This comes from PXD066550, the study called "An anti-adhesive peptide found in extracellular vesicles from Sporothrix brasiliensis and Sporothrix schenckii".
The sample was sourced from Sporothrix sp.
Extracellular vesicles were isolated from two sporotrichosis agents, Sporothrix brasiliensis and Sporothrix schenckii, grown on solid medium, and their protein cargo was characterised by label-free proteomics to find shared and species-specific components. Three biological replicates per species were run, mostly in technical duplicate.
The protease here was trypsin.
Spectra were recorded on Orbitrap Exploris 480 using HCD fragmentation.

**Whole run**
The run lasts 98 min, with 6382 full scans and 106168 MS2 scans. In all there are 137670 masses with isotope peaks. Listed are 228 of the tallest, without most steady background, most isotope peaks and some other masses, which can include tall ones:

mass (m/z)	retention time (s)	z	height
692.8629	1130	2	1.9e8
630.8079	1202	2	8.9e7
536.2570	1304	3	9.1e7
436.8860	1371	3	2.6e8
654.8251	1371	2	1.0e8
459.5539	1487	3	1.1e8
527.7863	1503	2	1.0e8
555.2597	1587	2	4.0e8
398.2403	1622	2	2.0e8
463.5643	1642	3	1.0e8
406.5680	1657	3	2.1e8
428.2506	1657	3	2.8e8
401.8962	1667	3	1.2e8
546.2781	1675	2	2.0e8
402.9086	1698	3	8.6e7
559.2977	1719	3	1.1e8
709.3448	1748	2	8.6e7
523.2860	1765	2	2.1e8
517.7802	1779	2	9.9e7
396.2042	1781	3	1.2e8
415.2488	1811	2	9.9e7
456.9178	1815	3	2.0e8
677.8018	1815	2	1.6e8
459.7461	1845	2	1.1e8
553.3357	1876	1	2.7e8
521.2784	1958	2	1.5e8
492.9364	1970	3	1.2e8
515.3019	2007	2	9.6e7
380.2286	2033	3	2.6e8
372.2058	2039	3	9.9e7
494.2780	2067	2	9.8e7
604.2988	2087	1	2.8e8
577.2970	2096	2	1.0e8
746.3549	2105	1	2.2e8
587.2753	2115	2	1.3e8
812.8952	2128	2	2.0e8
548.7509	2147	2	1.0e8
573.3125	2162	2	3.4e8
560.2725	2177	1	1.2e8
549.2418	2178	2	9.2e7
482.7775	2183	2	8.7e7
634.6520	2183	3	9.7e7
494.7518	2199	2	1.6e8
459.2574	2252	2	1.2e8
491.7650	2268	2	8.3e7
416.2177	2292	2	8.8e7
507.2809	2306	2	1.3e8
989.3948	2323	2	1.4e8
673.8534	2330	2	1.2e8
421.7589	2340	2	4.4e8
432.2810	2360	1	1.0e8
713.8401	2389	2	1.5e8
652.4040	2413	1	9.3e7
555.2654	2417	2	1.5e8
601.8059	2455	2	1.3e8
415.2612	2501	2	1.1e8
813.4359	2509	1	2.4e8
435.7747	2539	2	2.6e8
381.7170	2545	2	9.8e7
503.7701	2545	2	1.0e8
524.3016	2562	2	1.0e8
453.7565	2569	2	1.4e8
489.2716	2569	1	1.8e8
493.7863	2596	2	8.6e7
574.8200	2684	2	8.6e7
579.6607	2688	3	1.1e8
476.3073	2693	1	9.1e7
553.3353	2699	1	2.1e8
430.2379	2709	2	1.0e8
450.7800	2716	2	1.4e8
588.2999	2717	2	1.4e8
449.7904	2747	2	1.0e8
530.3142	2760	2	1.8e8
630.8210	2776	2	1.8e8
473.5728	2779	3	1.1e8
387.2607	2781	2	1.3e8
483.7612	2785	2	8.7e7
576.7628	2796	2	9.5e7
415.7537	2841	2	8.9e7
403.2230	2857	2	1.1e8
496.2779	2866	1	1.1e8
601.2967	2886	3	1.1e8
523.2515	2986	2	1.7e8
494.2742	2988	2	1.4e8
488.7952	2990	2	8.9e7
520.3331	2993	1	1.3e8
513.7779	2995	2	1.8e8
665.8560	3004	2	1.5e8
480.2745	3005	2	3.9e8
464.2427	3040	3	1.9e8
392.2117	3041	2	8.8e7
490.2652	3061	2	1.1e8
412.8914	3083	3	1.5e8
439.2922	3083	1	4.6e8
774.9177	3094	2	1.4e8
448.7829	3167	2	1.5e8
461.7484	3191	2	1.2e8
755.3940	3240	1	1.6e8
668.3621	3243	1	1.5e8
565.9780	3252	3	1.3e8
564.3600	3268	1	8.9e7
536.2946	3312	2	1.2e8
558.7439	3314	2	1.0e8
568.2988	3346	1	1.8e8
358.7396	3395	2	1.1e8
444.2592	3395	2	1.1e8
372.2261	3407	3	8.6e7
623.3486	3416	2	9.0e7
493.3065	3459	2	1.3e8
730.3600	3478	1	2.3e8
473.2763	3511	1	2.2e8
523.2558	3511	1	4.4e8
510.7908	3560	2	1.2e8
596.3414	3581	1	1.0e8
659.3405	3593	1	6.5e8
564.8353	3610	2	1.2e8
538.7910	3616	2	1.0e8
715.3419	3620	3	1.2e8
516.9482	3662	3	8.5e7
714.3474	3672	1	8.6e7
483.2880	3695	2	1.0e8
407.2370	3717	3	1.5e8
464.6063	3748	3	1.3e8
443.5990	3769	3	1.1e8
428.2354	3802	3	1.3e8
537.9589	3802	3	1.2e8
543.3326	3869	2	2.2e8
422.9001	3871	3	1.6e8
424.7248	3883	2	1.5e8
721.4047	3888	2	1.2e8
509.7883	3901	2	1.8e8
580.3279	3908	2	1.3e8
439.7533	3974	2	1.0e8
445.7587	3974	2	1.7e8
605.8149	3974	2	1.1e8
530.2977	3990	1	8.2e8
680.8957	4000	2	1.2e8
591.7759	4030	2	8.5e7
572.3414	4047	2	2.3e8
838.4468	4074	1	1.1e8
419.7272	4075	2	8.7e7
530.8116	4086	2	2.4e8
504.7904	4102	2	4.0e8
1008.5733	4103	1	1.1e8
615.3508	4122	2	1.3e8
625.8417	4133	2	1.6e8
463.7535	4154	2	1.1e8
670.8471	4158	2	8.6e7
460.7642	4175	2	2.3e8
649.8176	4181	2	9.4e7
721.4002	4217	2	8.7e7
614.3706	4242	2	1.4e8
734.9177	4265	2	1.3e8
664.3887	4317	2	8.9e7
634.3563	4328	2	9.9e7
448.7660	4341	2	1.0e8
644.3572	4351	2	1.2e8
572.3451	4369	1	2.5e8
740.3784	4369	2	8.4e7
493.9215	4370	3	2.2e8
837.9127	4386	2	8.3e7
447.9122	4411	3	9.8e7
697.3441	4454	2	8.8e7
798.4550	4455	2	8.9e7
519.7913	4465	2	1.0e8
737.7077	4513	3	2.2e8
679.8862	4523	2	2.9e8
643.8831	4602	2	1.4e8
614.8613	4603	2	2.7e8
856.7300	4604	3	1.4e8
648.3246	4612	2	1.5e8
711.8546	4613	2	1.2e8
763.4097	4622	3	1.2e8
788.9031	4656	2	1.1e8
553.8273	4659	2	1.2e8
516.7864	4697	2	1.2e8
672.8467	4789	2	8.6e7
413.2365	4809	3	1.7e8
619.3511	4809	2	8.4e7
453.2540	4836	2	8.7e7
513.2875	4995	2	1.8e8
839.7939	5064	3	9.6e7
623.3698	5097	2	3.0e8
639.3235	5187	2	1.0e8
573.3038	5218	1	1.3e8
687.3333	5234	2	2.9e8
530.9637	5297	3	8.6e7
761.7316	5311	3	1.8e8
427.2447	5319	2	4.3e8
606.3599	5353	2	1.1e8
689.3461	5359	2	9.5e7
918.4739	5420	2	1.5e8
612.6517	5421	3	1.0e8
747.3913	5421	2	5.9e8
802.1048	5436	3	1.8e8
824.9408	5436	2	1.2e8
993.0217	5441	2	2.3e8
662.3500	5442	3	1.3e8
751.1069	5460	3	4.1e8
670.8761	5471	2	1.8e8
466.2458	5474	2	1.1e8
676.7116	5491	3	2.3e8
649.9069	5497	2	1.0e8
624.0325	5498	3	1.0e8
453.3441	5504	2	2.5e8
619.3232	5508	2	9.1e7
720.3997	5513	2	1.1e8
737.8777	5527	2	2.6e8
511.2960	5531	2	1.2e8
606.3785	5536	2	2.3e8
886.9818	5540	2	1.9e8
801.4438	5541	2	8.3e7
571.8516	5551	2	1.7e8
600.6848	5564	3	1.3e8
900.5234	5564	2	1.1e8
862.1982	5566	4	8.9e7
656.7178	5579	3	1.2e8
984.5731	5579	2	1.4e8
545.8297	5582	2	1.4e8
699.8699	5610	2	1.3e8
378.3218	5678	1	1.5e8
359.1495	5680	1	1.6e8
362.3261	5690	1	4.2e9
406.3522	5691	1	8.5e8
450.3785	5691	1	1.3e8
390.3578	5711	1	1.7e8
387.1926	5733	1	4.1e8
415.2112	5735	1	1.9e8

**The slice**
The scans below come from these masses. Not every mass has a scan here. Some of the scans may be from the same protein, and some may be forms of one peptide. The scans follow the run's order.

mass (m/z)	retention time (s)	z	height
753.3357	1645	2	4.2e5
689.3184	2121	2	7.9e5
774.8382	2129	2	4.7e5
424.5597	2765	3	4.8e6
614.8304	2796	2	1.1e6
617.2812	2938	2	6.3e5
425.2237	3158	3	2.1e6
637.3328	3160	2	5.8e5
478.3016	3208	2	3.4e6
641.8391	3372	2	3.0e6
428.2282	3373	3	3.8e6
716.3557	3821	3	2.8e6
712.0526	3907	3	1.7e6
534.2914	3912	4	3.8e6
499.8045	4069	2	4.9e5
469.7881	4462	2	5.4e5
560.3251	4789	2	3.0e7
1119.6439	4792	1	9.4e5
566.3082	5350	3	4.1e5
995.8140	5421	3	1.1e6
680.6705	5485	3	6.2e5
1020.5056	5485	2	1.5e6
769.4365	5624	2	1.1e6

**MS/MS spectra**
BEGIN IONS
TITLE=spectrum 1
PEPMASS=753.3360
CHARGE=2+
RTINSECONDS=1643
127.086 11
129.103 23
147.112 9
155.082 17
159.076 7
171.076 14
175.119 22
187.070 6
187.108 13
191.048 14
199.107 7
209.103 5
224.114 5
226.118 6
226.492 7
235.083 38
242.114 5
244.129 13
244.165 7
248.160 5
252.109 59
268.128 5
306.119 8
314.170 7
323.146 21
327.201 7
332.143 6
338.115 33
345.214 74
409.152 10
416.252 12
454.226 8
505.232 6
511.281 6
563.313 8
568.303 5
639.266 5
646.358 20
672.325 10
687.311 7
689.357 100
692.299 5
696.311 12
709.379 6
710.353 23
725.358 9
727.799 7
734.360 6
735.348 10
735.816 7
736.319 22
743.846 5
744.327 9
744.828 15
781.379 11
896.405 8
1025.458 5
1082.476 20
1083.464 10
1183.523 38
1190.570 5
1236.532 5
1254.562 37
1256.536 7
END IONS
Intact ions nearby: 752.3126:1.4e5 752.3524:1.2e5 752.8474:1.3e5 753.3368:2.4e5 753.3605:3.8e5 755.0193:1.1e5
What each peak is: y1 +R (175.119); y4 +TND (505.232); y6 +YI (781.379); y7 +D (896.405); y8 +E (1025.458); y9 +G (1082.476); y10 +T (1183.523); y11 +A (1254.562); y12(2+) +H (696.311); b2 +NH (252.109); b3 +A (323.146); y11-H2O (1236.532); y12-H2O(2+) (687.311); b2-NH3 (235.083); b3-NH3 (306.119); a2 (224.114); prec-H2O(2+) (744.327); prec-NH3(2+) (744.828)
Hits:
1. NHATGEDYITNDR [firm, 99%]

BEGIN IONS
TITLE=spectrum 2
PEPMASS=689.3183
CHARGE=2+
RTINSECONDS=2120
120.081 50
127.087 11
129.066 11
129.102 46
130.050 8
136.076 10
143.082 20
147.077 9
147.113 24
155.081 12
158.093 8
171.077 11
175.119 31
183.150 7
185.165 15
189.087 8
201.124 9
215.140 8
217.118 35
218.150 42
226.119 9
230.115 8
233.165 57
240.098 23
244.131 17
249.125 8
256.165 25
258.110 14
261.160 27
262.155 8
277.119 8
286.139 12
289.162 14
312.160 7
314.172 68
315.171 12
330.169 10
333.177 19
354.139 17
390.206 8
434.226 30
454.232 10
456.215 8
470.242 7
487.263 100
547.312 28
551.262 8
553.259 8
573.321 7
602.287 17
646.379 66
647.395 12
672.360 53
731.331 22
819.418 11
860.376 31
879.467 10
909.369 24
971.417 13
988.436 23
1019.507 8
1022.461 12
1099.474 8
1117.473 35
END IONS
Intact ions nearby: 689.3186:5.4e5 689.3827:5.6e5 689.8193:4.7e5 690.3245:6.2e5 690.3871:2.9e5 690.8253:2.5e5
What each peak is: y1 +R (175.119); y2 +S (262.155); y4 +PQ (487.263); y5 +D (602.287); y6 +E (731.331); y7 +E (860.376); y9 +EQ (1117.473); b2 +LF (261.160); b3 +E (390.206); b8 (988.436); y1-NH3 (158.093); y4-NH3 (470.242); b8-NH3 (971.417); b9-NH3 (1099.474); a2 (233.165); imm. F (120.081)
Hits:
1. LFEQEEDPQSR [firm, 99%]

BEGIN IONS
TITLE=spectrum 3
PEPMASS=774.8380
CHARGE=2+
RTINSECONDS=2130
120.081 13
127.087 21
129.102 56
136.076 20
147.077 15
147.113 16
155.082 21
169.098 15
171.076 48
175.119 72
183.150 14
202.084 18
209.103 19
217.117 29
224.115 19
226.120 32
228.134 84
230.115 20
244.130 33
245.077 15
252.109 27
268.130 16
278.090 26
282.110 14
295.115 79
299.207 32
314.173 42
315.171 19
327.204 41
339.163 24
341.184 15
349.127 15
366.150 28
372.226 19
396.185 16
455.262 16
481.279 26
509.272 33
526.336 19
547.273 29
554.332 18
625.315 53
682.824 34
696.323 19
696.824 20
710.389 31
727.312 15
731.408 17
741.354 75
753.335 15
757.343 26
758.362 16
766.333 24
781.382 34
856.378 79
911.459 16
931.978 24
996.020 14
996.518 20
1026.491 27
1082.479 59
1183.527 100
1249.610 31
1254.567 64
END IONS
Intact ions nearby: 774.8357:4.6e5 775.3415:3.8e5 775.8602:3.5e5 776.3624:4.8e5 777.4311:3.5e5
Relative to scan 1, the neutral mass is about 43.00 Da heavier. Shared peaks include scan 1's y1, y6, y9, y10, y11 and y12(2+). Shifted by that mass: that scan's b2 to 295.115, b3 to 366.150.
What each peak is: y1 +R (175.119); y6 (781.382); y9 +GED (1082.479); y10 +T (1183.527); y11 +A (1254.567); y12(2+) +H (696.323); b2 +(carb)-NH (295.115); b3 +A (366.150); b2-NH3 (278.090); b3-NH3 (349.127); prec-NH3(2+) (766.333); int ATG (230.115); imm. Y (136.076); y12(2+) isotope (696.824)
Hits:
1. (carb)-NHATGEDYITNDR [tentative, 60%]

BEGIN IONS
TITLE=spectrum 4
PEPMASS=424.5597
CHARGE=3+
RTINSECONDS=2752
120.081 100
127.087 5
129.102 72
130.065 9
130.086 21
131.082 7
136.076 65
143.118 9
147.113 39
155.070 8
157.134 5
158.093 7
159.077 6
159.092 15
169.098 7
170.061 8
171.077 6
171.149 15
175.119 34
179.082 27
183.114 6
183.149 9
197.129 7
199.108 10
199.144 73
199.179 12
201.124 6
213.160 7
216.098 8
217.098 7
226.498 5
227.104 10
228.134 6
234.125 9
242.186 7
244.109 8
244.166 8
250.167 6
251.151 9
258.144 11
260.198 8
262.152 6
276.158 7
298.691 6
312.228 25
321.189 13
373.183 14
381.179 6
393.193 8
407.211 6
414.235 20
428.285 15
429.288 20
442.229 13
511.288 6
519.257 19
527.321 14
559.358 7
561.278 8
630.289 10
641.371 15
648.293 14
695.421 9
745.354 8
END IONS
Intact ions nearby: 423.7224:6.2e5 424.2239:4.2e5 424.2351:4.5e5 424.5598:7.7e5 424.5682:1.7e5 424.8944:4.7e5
What each peak is: y1 +K (147.113); y2 +E (276.158); y4 +GW (519.257); y5 +E (648.293); y6 +P (745.354); y6(2+) (373.183); b2 +LK (242.186); b4 +GD (414.235); b5 +L (527.321); y1-H2O (129.102); y1-NH3 (130.086); y2-H2O (258.144); y5-H2O (630.289); b4-NH3(2+) (199.108); imm. W (159.092)
Hits:
1. LKGDLPEGWEK [firm, 99%]

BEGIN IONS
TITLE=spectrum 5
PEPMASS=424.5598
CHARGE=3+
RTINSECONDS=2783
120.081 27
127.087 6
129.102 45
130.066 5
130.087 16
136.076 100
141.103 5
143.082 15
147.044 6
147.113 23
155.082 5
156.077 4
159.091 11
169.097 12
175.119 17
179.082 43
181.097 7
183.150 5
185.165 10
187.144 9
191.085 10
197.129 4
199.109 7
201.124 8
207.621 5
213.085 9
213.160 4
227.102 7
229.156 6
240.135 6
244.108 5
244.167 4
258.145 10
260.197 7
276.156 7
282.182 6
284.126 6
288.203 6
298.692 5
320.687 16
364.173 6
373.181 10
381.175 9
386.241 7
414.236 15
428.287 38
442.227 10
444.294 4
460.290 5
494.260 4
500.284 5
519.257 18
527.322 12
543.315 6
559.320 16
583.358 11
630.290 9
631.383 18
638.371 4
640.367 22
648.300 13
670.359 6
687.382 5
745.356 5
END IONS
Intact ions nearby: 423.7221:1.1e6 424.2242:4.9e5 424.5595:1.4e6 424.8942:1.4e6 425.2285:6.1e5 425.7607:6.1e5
Same precursor as scan 4. The peaks in common include scan 4's b4, b5, y1, y2, y4, y5, y6 and y6(2+).
What each peak is: y1 +K (147.113); y2 +E (276.156); y4 +GW (519.257); y5 +E (648.300); y6 +P (745.356); y6(2+) (373.181); b4 (414.236); b4(2+) (207.621); b5 +L (527.322); y1-H2O (129.102); y1-NH3 (130.087); y2-H2O (258.145); y5-H2O (630.290); y6-H2O(2+) (364.173); b3-NH3 (282.182); b3-H2O(2+) (141.103); b4-NH3(2+) (199.109); a4 (386.241); int PEG (284.126); imm. W (159.091)
Hits:
1. LKGDLPEGWEK [firm, 99%]

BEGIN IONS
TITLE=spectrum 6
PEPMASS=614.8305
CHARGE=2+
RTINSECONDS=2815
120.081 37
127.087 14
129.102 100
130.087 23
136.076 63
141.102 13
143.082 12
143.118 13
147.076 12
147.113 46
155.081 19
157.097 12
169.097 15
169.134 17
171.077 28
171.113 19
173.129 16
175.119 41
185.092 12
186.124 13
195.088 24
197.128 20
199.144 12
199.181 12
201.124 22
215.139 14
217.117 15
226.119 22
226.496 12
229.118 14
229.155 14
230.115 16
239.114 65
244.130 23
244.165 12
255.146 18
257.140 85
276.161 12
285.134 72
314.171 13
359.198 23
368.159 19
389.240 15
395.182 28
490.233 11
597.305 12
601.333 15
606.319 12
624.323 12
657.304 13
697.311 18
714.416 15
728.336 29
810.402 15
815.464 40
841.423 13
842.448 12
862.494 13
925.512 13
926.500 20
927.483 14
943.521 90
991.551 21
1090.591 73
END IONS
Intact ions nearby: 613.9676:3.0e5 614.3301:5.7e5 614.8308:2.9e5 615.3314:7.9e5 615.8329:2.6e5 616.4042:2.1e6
What each peak is: y1 +R (175.119); y5 (601.333); y6 +I (714.416); y7 +T (815.464); y8 +Q (943.521); y9 +F (1090.591); b2 +HF (285.134); y2-NH3 (255.146); y8-H2O (925.512); y8-NH3 (926.500); b3-H2O (395.182); a2 (257.140); imm. F (120.081)
Hits:
1. HFQTIELSPR via the M+1 peak [firm, 99%]

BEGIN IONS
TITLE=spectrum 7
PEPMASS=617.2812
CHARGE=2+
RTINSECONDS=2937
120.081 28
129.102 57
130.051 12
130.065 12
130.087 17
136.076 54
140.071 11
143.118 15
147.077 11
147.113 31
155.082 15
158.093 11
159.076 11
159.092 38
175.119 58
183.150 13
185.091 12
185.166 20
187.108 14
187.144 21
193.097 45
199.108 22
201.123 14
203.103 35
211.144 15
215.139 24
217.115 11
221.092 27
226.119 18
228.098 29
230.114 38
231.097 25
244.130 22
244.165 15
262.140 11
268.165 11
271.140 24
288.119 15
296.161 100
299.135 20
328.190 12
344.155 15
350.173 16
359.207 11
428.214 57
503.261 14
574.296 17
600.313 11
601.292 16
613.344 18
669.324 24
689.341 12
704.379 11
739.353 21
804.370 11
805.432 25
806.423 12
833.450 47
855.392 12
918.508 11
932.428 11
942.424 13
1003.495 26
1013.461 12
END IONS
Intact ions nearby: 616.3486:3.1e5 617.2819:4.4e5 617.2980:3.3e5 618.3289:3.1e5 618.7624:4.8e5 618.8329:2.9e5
What each peak is: y1 +K (147.113); y7 (669.324); y8 +W (855.392); y9 +S (942.424); y10 +A (1013.461); b2 +GY (221.092); y1-H2O (129.102); y1-NH3 (130.087); y2-NH3 (217.115); a2 (193.097); imm. Y (136.076); imm. W (159.092)
Hits:
1. GYASWGAYGSSK [good, 90%]

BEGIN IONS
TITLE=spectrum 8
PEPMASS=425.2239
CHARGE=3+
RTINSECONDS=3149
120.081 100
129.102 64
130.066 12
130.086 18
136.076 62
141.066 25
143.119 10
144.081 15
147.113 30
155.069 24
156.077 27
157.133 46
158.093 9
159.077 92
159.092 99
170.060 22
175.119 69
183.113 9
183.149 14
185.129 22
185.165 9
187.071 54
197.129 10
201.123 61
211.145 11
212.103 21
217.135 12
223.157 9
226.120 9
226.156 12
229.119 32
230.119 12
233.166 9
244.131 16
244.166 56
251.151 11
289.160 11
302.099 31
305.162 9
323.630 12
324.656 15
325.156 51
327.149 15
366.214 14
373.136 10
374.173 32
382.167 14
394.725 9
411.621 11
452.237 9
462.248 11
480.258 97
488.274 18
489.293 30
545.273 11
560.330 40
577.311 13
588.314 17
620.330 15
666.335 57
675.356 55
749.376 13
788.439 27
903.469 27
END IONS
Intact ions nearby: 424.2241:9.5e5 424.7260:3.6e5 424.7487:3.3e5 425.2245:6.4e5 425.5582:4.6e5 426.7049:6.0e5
What each peak is: y1 +R (175.119); y3 +WK (489.293); y4 +A (560.330); y5 +D (675.356); y6 +L (788.439); y6(2+) (394.725); y7 +D (903.469); y7(2+) (452.237); y9(2+) +DA (545.273); b2 +LA (185.129); y1-NH3 (158.093); a2 (157.133); int DAD (302.099); int ADAD (373.136); imm. W (159.092)
Hits:
1. LADADLDAWKR [firm, 99%]

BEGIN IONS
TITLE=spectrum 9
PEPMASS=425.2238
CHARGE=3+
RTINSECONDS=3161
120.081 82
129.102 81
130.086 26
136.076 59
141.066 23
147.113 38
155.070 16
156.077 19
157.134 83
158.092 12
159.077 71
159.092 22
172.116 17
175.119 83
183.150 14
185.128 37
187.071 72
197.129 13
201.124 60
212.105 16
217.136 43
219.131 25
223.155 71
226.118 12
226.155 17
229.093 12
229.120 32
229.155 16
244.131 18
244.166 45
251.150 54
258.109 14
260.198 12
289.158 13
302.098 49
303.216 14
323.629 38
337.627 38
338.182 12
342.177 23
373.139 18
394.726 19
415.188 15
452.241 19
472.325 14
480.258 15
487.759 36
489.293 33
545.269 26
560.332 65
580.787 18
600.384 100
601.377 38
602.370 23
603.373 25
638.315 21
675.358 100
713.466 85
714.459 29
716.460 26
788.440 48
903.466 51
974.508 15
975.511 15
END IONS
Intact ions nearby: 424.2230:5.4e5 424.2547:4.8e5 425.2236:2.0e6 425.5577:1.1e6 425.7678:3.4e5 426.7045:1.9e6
Same precursor as scan 8 and at about the same time. Shared peaks include scan 8's y3, y4, y5, y6, y6(2+), y7, y7(2+) and y9(2+).
What each peak is: y1 +R (175.119); y2 +K (303.216); y3 +W (489.293); y4 +A (560.332); y5 +D (675.358); y5(2+) (338.182); y6 +L (788.440); y6(2+) (394.726); y7 +D (903.466); y7(2+) (452.241); y8 +A (974.508); y8(2+) (487.759); y9(2+) +D (545.269); y10(2+) +A (580.787); b2 +LA (185.128); y1-NH3 (158.092); a2 (157.134); int ADA (258.109); int DAD (302.098); imm. W (159.092); y8 isotope (975.511)
Hits:
1. LADADLDAWKR [firm, 99%]

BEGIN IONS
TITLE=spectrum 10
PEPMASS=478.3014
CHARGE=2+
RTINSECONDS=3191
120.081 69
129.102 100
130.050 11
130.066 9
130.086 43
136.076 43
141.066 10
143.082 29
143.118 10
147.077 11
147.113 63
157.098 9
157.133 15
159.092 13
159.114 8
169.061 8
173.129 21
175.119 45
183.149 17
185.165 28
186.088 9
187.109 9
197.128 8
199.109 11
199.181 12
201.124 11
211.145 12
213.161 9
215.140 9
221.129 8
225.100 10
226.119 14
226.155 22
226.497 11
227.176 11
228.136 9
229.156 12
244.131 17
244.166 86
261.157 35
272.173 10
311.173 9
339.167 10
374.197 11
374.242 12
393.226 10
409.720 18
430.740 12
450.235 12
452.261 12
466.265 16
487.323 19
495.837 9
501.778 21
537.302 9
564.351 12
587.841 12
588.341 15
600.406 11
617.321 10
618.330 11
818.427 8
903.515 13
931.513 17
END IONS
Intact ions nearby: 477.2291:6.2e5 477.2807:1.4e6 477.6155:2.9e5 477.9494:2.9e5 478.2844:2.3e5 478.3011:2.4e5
What each peak is: y1 +K (147.113); y2 +N (261.157); y3 +I (374.242); y4 +L (487.323); y4(2+) (244.166); y5 +L (600.406); y1-H2O (129.102); y1-NH3 (130.086); y2-NH3 (244.131); b2-H2O (225.100); b3-NH3 (339.167); b5-H2O (564.351)
Hits:
1. QNLLLINK [firm, 99%]

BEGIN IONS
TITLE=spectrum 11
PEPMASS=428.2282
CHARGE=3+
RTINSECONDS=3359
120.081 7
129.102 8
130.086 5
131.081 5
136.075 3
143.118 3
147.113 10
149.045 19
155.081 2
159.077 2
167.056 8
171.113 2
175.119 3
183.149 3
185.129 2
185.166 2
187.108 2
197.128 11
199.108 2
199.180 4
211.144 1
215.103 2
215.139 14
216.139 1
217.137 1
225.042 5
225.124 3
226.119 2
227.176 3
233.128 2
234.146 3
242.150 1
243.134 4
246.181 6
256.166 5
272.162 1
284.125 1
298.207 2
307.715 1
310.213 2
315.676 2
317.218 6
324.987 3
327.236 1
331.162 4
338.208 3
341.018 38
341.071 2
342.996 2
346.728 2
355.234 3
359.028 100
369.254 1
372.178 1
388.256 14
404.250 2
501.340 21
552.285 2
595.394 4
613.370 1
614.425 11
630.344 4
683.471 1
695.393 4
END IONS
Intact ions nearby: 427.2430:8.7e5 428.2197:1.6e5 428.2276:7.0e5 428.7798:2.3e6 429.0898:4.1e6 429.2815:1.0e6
What each peak is: y1 +K (147.113); y2 +S (234.146); y4 +GI (404.250); y6 +PE (630.344); y6(2+) (315.676); b4 (552.285); y1-H2O (129.102); y1-NH3 (130.086); imm. F (120.081)
Hits:
1. KFEFTPEGISK [good, 90%]

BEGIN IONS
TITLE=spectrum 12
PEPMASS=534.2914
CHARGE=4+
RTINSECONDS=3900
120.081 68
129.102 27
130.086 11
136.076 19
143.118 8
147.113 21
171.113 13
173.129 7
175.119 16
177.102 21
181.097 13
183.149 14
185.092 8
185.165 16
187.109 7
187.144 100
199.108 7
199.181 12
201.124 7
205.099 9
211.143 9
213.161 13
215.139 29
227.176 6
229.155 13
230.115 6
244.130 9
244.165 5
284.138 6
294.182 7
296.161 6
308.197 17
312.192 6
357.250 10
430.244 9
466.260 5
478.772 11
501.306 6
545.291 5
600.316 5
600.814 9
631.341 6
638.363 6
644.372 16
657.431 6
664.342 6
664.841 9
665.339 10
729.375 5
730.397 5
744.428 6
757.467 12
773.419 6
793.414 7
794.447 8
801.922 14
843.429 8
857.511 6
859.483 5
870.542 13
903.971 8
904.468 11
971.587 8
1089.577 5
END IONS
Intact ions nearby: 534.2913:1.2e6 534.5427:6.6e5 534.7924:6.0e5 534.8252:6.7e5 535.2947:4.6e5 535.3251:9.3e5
What each peak is: y1 +K (147.113); y3 +PL (357.250); y5 +GS (501.306); y6 +H (638.363); y8 +GV (794.447); y9(2+) +H (466.260); y11 +GT (1089.577); y11(2+) (545.291); y15(2+) (773.419); y16(2+) +G (801.922); y18(2+) +GF (903.971); b2 +TI (215.139); y1-H2O (129.102); y1-NH3 (130.086); y12-H2O(2+) (600.316); y12-NH3(2+) (600.814); y13-H2O(2+) (664.342); y13-NH3(2+) (664.841); y16-NH3(2+) (793.414); a2 (187.144); int IG-CO (143.118); int IG (171.113); int SL-CO (173.129); int GF-CO (177.102); int PL-CO (183.149); int SP (185.092); int II-CO (199.181); int SL (201.124); int GF (205.099); int PL (211.143); int II (227.176); imm. F (120.081); y13-NH3(2+) isotope (665.339); y18(2+) isotope (904.468)
Hits:
1. TIIGFGSLQQGTHGVHGSPLK [firm, 99%]

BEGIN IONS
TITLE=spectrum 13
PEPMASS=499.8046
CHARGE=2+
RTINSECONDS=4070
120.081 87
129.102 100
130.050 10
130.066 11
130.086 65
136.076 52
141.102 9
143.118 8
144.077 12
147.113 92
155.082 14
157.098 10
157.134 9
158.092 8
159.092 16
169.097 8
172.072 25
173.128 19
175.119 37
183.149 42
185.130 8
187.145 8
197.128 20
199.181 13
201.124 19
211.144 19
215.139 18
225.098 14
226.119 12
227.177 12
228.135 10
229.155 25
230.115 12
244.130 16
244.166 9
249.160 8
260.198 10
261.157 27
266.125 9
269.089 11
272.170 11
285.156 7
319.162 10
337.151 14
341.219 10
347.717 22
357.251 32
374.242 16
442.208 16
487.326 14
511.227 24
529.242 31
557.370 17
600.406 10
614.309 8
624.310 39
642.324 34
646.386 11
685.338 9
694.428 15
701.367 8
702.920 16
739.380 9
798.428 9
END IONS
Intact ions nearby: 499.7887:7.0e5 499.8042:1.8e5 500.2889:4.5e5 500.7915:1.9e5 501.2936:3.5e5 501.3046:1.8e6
Compared with scan 10, this peptide measures about 43.01 Da heavier. The peaks in common include that scan's y1, y2, y3, y4, y4(2+) and y5.
What each peak is: y1 +K (147.113); y2 +N (261.157); y3 +I (374.242); y4 +L (487.326); y4(2+) (244.166); y5 +L (600.406); y6(2+) +L (357.251); b1 +(carb)-Q (172.072); y1-H2O (129.102); y1-NH3 (130.086); y2-NH3 (244.130); b2-NH3 (269.089); a1 (144.077); int NLL (341.219)
Hits:
1. (carb)-QNLLLINK [good, 90%]

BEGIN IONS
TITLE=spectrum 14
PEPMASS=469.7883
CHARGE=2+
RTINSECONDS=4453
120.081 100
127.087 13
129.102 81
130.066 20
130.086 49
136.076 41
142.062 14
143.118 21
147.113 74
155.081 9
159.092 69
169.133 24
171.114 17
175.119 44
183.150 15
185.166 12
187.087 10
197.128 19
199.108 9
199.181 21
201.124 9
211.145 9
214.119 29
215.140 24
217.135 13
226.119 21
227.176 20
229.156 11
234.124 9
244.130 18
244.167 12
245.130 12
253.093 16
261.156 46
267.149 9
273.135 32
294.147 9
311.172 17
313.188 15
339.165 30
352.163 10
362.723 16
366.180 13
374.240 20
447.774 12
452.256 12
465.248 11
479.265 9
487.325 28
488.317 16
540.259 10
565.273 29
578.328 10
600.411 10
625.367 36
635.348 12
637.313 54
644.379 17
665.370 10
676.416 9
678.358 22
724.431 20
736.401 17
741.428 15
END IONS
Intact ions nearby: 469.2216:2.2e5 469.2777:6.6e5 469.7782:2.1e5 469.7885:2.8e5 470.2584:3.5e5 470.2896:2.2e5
Relative to scan 10, this peptide measures about 17.03 Da lighter. The peaks in common include that scan's y1, y2, y3, y4, y4(2+) and y5.
What each peak is: y1 +K (147.113); y2 +N (261.156); y3 +I (374.240); y4 +L (487.325); y4(2+) (244.167); y5 +L (600.411); b3 +(pyro)-QNL (339.165); b4 +L (452.256); y1-H2O (129.102); y1-NH3 (130.086); y2-NH3 (244.130); a3 (311.172)
Hits:
1. (pyro)-QNLLLINK [firm, 99%]

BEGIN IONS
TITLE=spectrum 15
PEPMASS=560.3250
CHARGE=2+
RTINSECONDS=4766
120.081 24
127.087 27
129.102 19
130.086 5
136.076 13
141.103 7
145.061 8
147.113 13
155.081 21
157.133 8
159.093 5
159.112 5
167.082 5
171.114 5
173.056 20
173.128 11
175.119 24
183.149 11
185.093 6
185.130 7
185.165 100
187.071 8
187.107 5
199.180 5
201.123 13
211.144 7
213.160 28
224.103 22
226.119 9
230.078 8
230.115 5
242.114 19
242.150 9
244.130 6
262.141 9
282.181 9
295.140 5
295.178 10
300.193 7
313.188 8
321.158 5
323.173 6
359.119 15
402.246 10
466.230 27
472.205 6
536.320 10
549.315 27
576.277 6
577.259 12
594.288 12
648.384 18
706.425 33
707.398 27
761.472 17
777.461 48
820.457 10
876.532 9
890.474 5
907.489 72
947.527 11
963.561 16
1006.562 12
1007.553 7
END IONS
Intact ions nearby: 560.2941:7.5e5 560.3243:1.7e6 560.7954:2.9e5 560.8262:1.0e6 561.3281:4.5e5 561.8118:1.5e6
What each peak is: y1 +K (147.113); y2 +D (262.141); y4 +GF (466.230); y5 +Q (594.288); y7 +LL (820.457); y8 +S (907.489); y9 +V (1006.562); b2 +IV (213.160); b3 +S (300.193); y1-H2O (129.102); y1-NH3 (130.086); y2-H2O (244.130); y5-H2O (576.277); y5-NH3 (577.259); b3-H2O (282.181); a2 (185.165); imm. F (120.081)
Hits:
1. IVSLLQGFDK [firm, 98%]

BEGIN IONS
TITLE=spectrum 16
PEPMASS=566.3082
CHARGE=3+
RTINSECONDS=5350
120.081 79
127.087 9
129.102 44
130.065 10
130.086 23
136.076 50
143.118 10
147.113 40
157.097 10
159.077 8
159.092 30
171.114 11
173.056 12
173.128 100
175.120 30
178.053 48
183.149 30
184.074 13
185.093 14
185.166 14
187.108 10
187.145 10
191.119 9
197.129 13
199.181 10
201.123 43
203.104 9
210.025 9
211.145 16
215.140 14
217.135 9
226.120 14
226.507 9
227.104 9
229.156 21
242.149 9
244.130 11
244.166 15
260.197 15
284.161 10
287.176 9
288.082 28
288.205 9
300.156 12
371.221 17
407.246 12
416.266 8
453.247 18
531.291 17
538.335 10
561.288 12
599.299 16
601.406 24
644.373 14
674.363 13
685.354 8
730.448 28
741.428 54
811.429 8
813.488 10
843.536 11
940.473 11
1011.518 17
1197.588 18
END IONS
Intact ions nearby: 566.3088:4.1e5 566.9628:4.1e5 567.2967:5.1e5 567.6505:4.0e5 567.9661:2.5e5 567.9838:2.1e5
What each peak is: y1 +R (175.120); y2 +L (288.205); y3 +Q (416.266); y4 +D (531.291); y5 +I (644.373); y6 +P (741.428); y6(2+) (371.221); b3 +ADL (300.156); a2 (159.077)
Hits:
1. ADLVC(cam)NGILPIDQLR [good, 90%]

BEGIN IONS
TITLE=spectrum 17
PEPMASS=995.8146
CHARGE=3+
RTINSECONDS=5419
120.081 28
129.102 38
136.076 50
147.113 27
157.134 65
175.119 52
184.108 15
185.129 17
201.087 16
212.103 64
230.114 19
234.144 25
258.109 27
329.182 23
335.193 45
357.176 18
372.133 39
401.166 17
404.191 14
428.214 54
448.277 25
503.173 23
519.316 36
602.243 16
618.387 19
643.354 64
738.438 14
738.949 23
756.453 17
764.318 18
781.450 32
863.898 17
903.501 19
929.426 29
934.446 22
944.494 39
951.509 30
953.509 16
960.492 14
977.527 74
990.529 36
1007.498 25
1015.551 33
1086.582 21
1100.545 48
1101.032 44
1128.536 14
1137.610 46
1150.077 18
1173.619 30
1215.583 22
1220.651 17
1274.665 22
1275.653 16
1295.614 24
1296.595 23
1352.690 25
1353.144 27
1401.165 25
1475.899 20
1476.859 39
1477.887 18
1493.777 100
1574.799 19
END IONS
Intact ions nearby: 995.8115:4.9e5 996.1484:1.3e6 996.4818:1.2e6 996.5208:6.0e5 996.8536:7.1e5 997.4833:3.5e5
What each peak is: y1 +K (147.113); y2 +S (234.144); y3 +T (335.193); y4 +L (448.277); y5 +A (519.316); y6 +V (618.387); y7 +Y (781.450); y8 +Y (944.494); y9 +A (1015.551); y10 +A (1086.582); y11 +S (1173.619); y12 +T (1274.665); y15 +GNE (1574.799); y19(2+) (1007.498); y20(2+) +W (1100.545); y21(2+) +V (1150.077); y22(2+) +M (1215.583); y23(2+) +C(cam) (1295.614); y25(2+) +PN (1401.165); y25(3+) (934.446); b2 +AL (185.129); b9 (1128.536); y1-H2O (129.102); a2 (157.134); int SAA-H2O (212.103); int SAA (230.114); int PNC(cam) (372.133); int PNC(cam)M (503.173); int PNC(cam)MV (602.243); imm. Y (136.076)
Hits:
1. ALPNC(cam)MVWRPADGNETSAAYYVALTSK [firm, 99%]

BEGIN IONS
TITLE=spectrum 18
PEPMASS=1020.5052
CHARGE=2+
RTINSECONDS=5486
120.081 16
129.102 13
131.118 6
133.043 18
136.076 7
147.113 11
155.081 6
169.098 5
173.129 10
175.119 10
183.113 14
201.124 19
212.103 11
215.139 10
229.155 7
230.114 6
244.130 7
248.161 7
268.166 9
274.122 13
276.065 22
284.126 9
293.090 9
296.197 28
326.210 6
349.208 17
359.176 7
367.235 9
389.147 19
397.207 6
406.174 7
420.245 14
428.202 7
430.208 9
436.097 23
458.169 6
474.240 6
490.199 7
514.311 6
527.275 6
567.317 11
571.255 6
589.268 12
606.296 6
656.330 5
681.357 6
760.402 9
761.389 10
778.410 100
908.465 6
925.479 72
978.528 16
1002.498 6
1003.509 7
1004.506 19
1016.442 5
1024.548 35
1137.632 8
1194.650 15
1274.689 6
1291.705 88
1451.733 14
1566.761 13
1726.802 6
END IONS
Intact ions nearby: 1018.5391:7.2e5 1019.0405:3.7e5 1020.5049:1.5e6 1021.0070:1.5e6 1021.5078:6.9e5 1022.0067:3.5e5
What each peak is: y1 +K (147.113); y2 +T (248.161); y3 +T (349.208); y4 +A (420.245); y5 +F (567.317); y6 +N (681.357); y7 +P (778.410); y8 +F (925.479); y9 +V (1024.548); y10 +L (1137.632); y11 +G (1194.650); y12 +P (1291.705); y13 +C(cam) (1451.733); y14 +D (1566.761); y15 +C(cam) (1726.802); b2 +VT (201.124); b4 +LC(cam) (474.240); b5 +D (589.268); y1-H2O (129.102); y7-H2O (760.402); y7-NH3 (761.389); y12-NH3 (1274.689); b2-H2O (183.113); b3-H2O (296.197); b5-H2O (571.255); a2 (173.129); int PG (155.081); int PN (212.103); int TL (215.139); int PGL (268.166); int LC(cam) (274.122); int C(cam)D (276.065); int PGLV (367.235); int LC(cam)D (389.147); int PNFA (430.208); int C(cam)DC(cam) (436.097); int TLC(cam)D (490.199); imm. F (120.081); imm. C(cam) (133.043)
Hits:
1. VTLC(cam)DC(cam)PGLVFPNFATTK [firm, 99%]

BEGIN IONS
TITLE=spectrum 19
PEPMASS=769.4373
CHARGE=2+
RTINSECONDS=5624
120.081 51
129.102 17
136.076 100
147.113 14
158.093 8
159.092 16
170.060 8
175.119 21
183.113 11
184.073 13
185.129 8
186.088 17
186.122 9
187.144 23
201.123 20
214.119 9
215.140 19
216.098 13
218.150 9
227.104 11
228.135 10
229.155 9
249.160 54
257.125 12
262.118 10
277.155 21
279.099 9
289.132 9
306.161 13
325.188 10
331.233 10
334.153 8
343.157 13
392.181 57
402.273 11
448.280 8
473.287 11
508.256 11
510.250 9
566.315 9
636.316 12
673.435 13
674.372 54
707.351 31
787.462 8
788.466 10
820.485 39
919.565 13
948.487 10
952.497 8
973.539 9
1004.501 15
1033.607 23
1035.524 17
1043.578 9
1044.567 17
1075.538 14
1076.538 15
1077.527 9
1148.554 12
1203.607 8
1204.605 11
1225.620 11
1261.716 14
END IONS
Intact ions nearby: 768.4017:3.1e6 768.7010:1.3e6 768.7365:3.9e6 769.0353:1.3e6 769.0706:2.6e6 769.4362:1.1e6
What each peak is: y1 +K (147.113); y2 +A (218.150); y3 +I (331.233); y4 +A (402.273); y8 (820.485); y9 +V (919.565); y10 +N (1033.607); y12 +DI (1261.716); b2 +LY (277.155); b3 +D (392.181); y1-H2O (129.102); y2-NH3 (201.123); a2 (249.160); int AL (185.129); int NV-CO (186.122); int NV (214.119); int IN (228.135); int YD (279.099); imm. F (120.081); imm. Y (136.076)
Hits:
1. LYDINVFSALAIAK [firm, 99%]

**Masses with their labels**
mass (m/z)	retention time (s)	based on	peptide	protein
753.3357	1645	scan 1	NHATGEDYITNDR	CP-type G domain-containing protein (A0ABP0DN01)
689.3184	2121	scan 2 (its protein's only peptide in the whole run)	LFEQEEDPQSR	CDC55 (rests on one peptide)
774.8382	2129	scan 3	(carb)-NHATGEDYITNDR (uncertain)	CP-type G domain-containing protein (A0ABP0DN01), if the peptide is right
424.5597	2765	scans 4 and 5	LKGDLPEGWEK	Transketolase (A0ABP0AQ17)
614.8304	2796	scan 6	HFQTIELSPR via the M+1 peak	CP-type G domain-containing protein (A0ABP0DN01)
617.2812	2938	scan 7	GYASWGAYGSSK	Ketoreductase domain-containing protein (A0ABP0B7W6)
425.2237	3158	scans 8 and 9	LADADLDAWKR	Ketoreductase domain-containing protein (A0ABP0B7W6)
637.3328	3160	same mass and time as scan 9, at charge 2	LADADLDAWKR	Ketoreductase domain-containing protein (A0ABP0B7W6)
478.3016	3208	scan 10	QNLLLINK	a variant or close relative of CP-type G domain-containing protein (A0ABP0DN01)
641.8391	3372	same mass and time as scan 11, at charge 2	KFEFTPEGISK	Transketolase (A0ABP0AQ17)
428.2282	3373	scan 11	KFEFTPEGISK	Transketolase (A0ABP0AQ17)
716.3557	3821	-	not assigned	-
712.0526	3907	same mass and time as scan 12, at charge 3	TIIGFGSLQQGTHGVHGSPLK	Transketolase (A0ABP0AQ17)
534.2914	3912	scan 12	TIIGFGSLQQGTHGVHGSPLK	Transketolase (A0ABP0AQ17)
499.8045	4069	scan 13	(carb)-QNLLLINK	a variant or close relative of CP-type G domain-containing protein (A0ABP0DN01)
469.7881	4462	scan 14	(pyro)-QNLLLINK	a variant or close relative of CP-type G domain-containing protein (A0ABP0DN01)
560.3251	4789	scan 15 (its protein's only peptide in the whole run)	IVSLLQGFDK	ACP2 (rests on one peptide)
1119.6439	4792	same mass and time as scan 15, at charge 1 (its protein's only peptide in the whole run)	IVSLLQGFDK	ACP2 (rests on one peptide)
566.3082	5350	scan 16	ADLVC(cam)NGILPIDQLR	CP-type G domain-containing protein (A0ABP0DN01)
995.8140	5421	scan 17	ALPNC(cam)MVWRPADGNETSAAYYVALTSK	Transketolase (A0ABP0AQ17)
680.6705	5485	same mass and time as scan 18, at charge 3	VTLC(cam)DC(cam)PGLVFPNFATTK	CP-type G domain-containing protein (A0ABP0DN01)
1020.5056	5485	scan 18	VTLC(cam)DC(cam)PGLVFPNFATTK	CP-type G domain-containing protein (A0ABP0DN01)
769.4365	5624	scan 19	LYDINVFSALAIAK	Ketoreductase domain-containing protein (A0ABP0B7W6)

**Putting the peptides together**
- Scans 1, 6, 10, 13, 14, 16 and 18: 5 peptides of CP-type G domain-containing protein (SEPCBS119000_003684, A0ABP0DN01, Sporothrix epigloea) or of its close relatives. Scan 3 may belong here too.
- Scans 4, 5, 11, 12 and 17: 4 peptides of Transketolase (TKL1_1, A0ABP0AQ17, Sporothrix eucalyptigena). These scans cover residues 249-269, 334-344, 491-517 and 648-658 of its 685 residues.
- Scans 7, 8, 9 and 19: 3 peptides of Ketoreductase domain-containing protein (SEUCBS140593_002518, A0ABP0B7W6, Sporothrix eucalyptigena). These scans cover residues 92-116 and 140-151 of its 251 residues.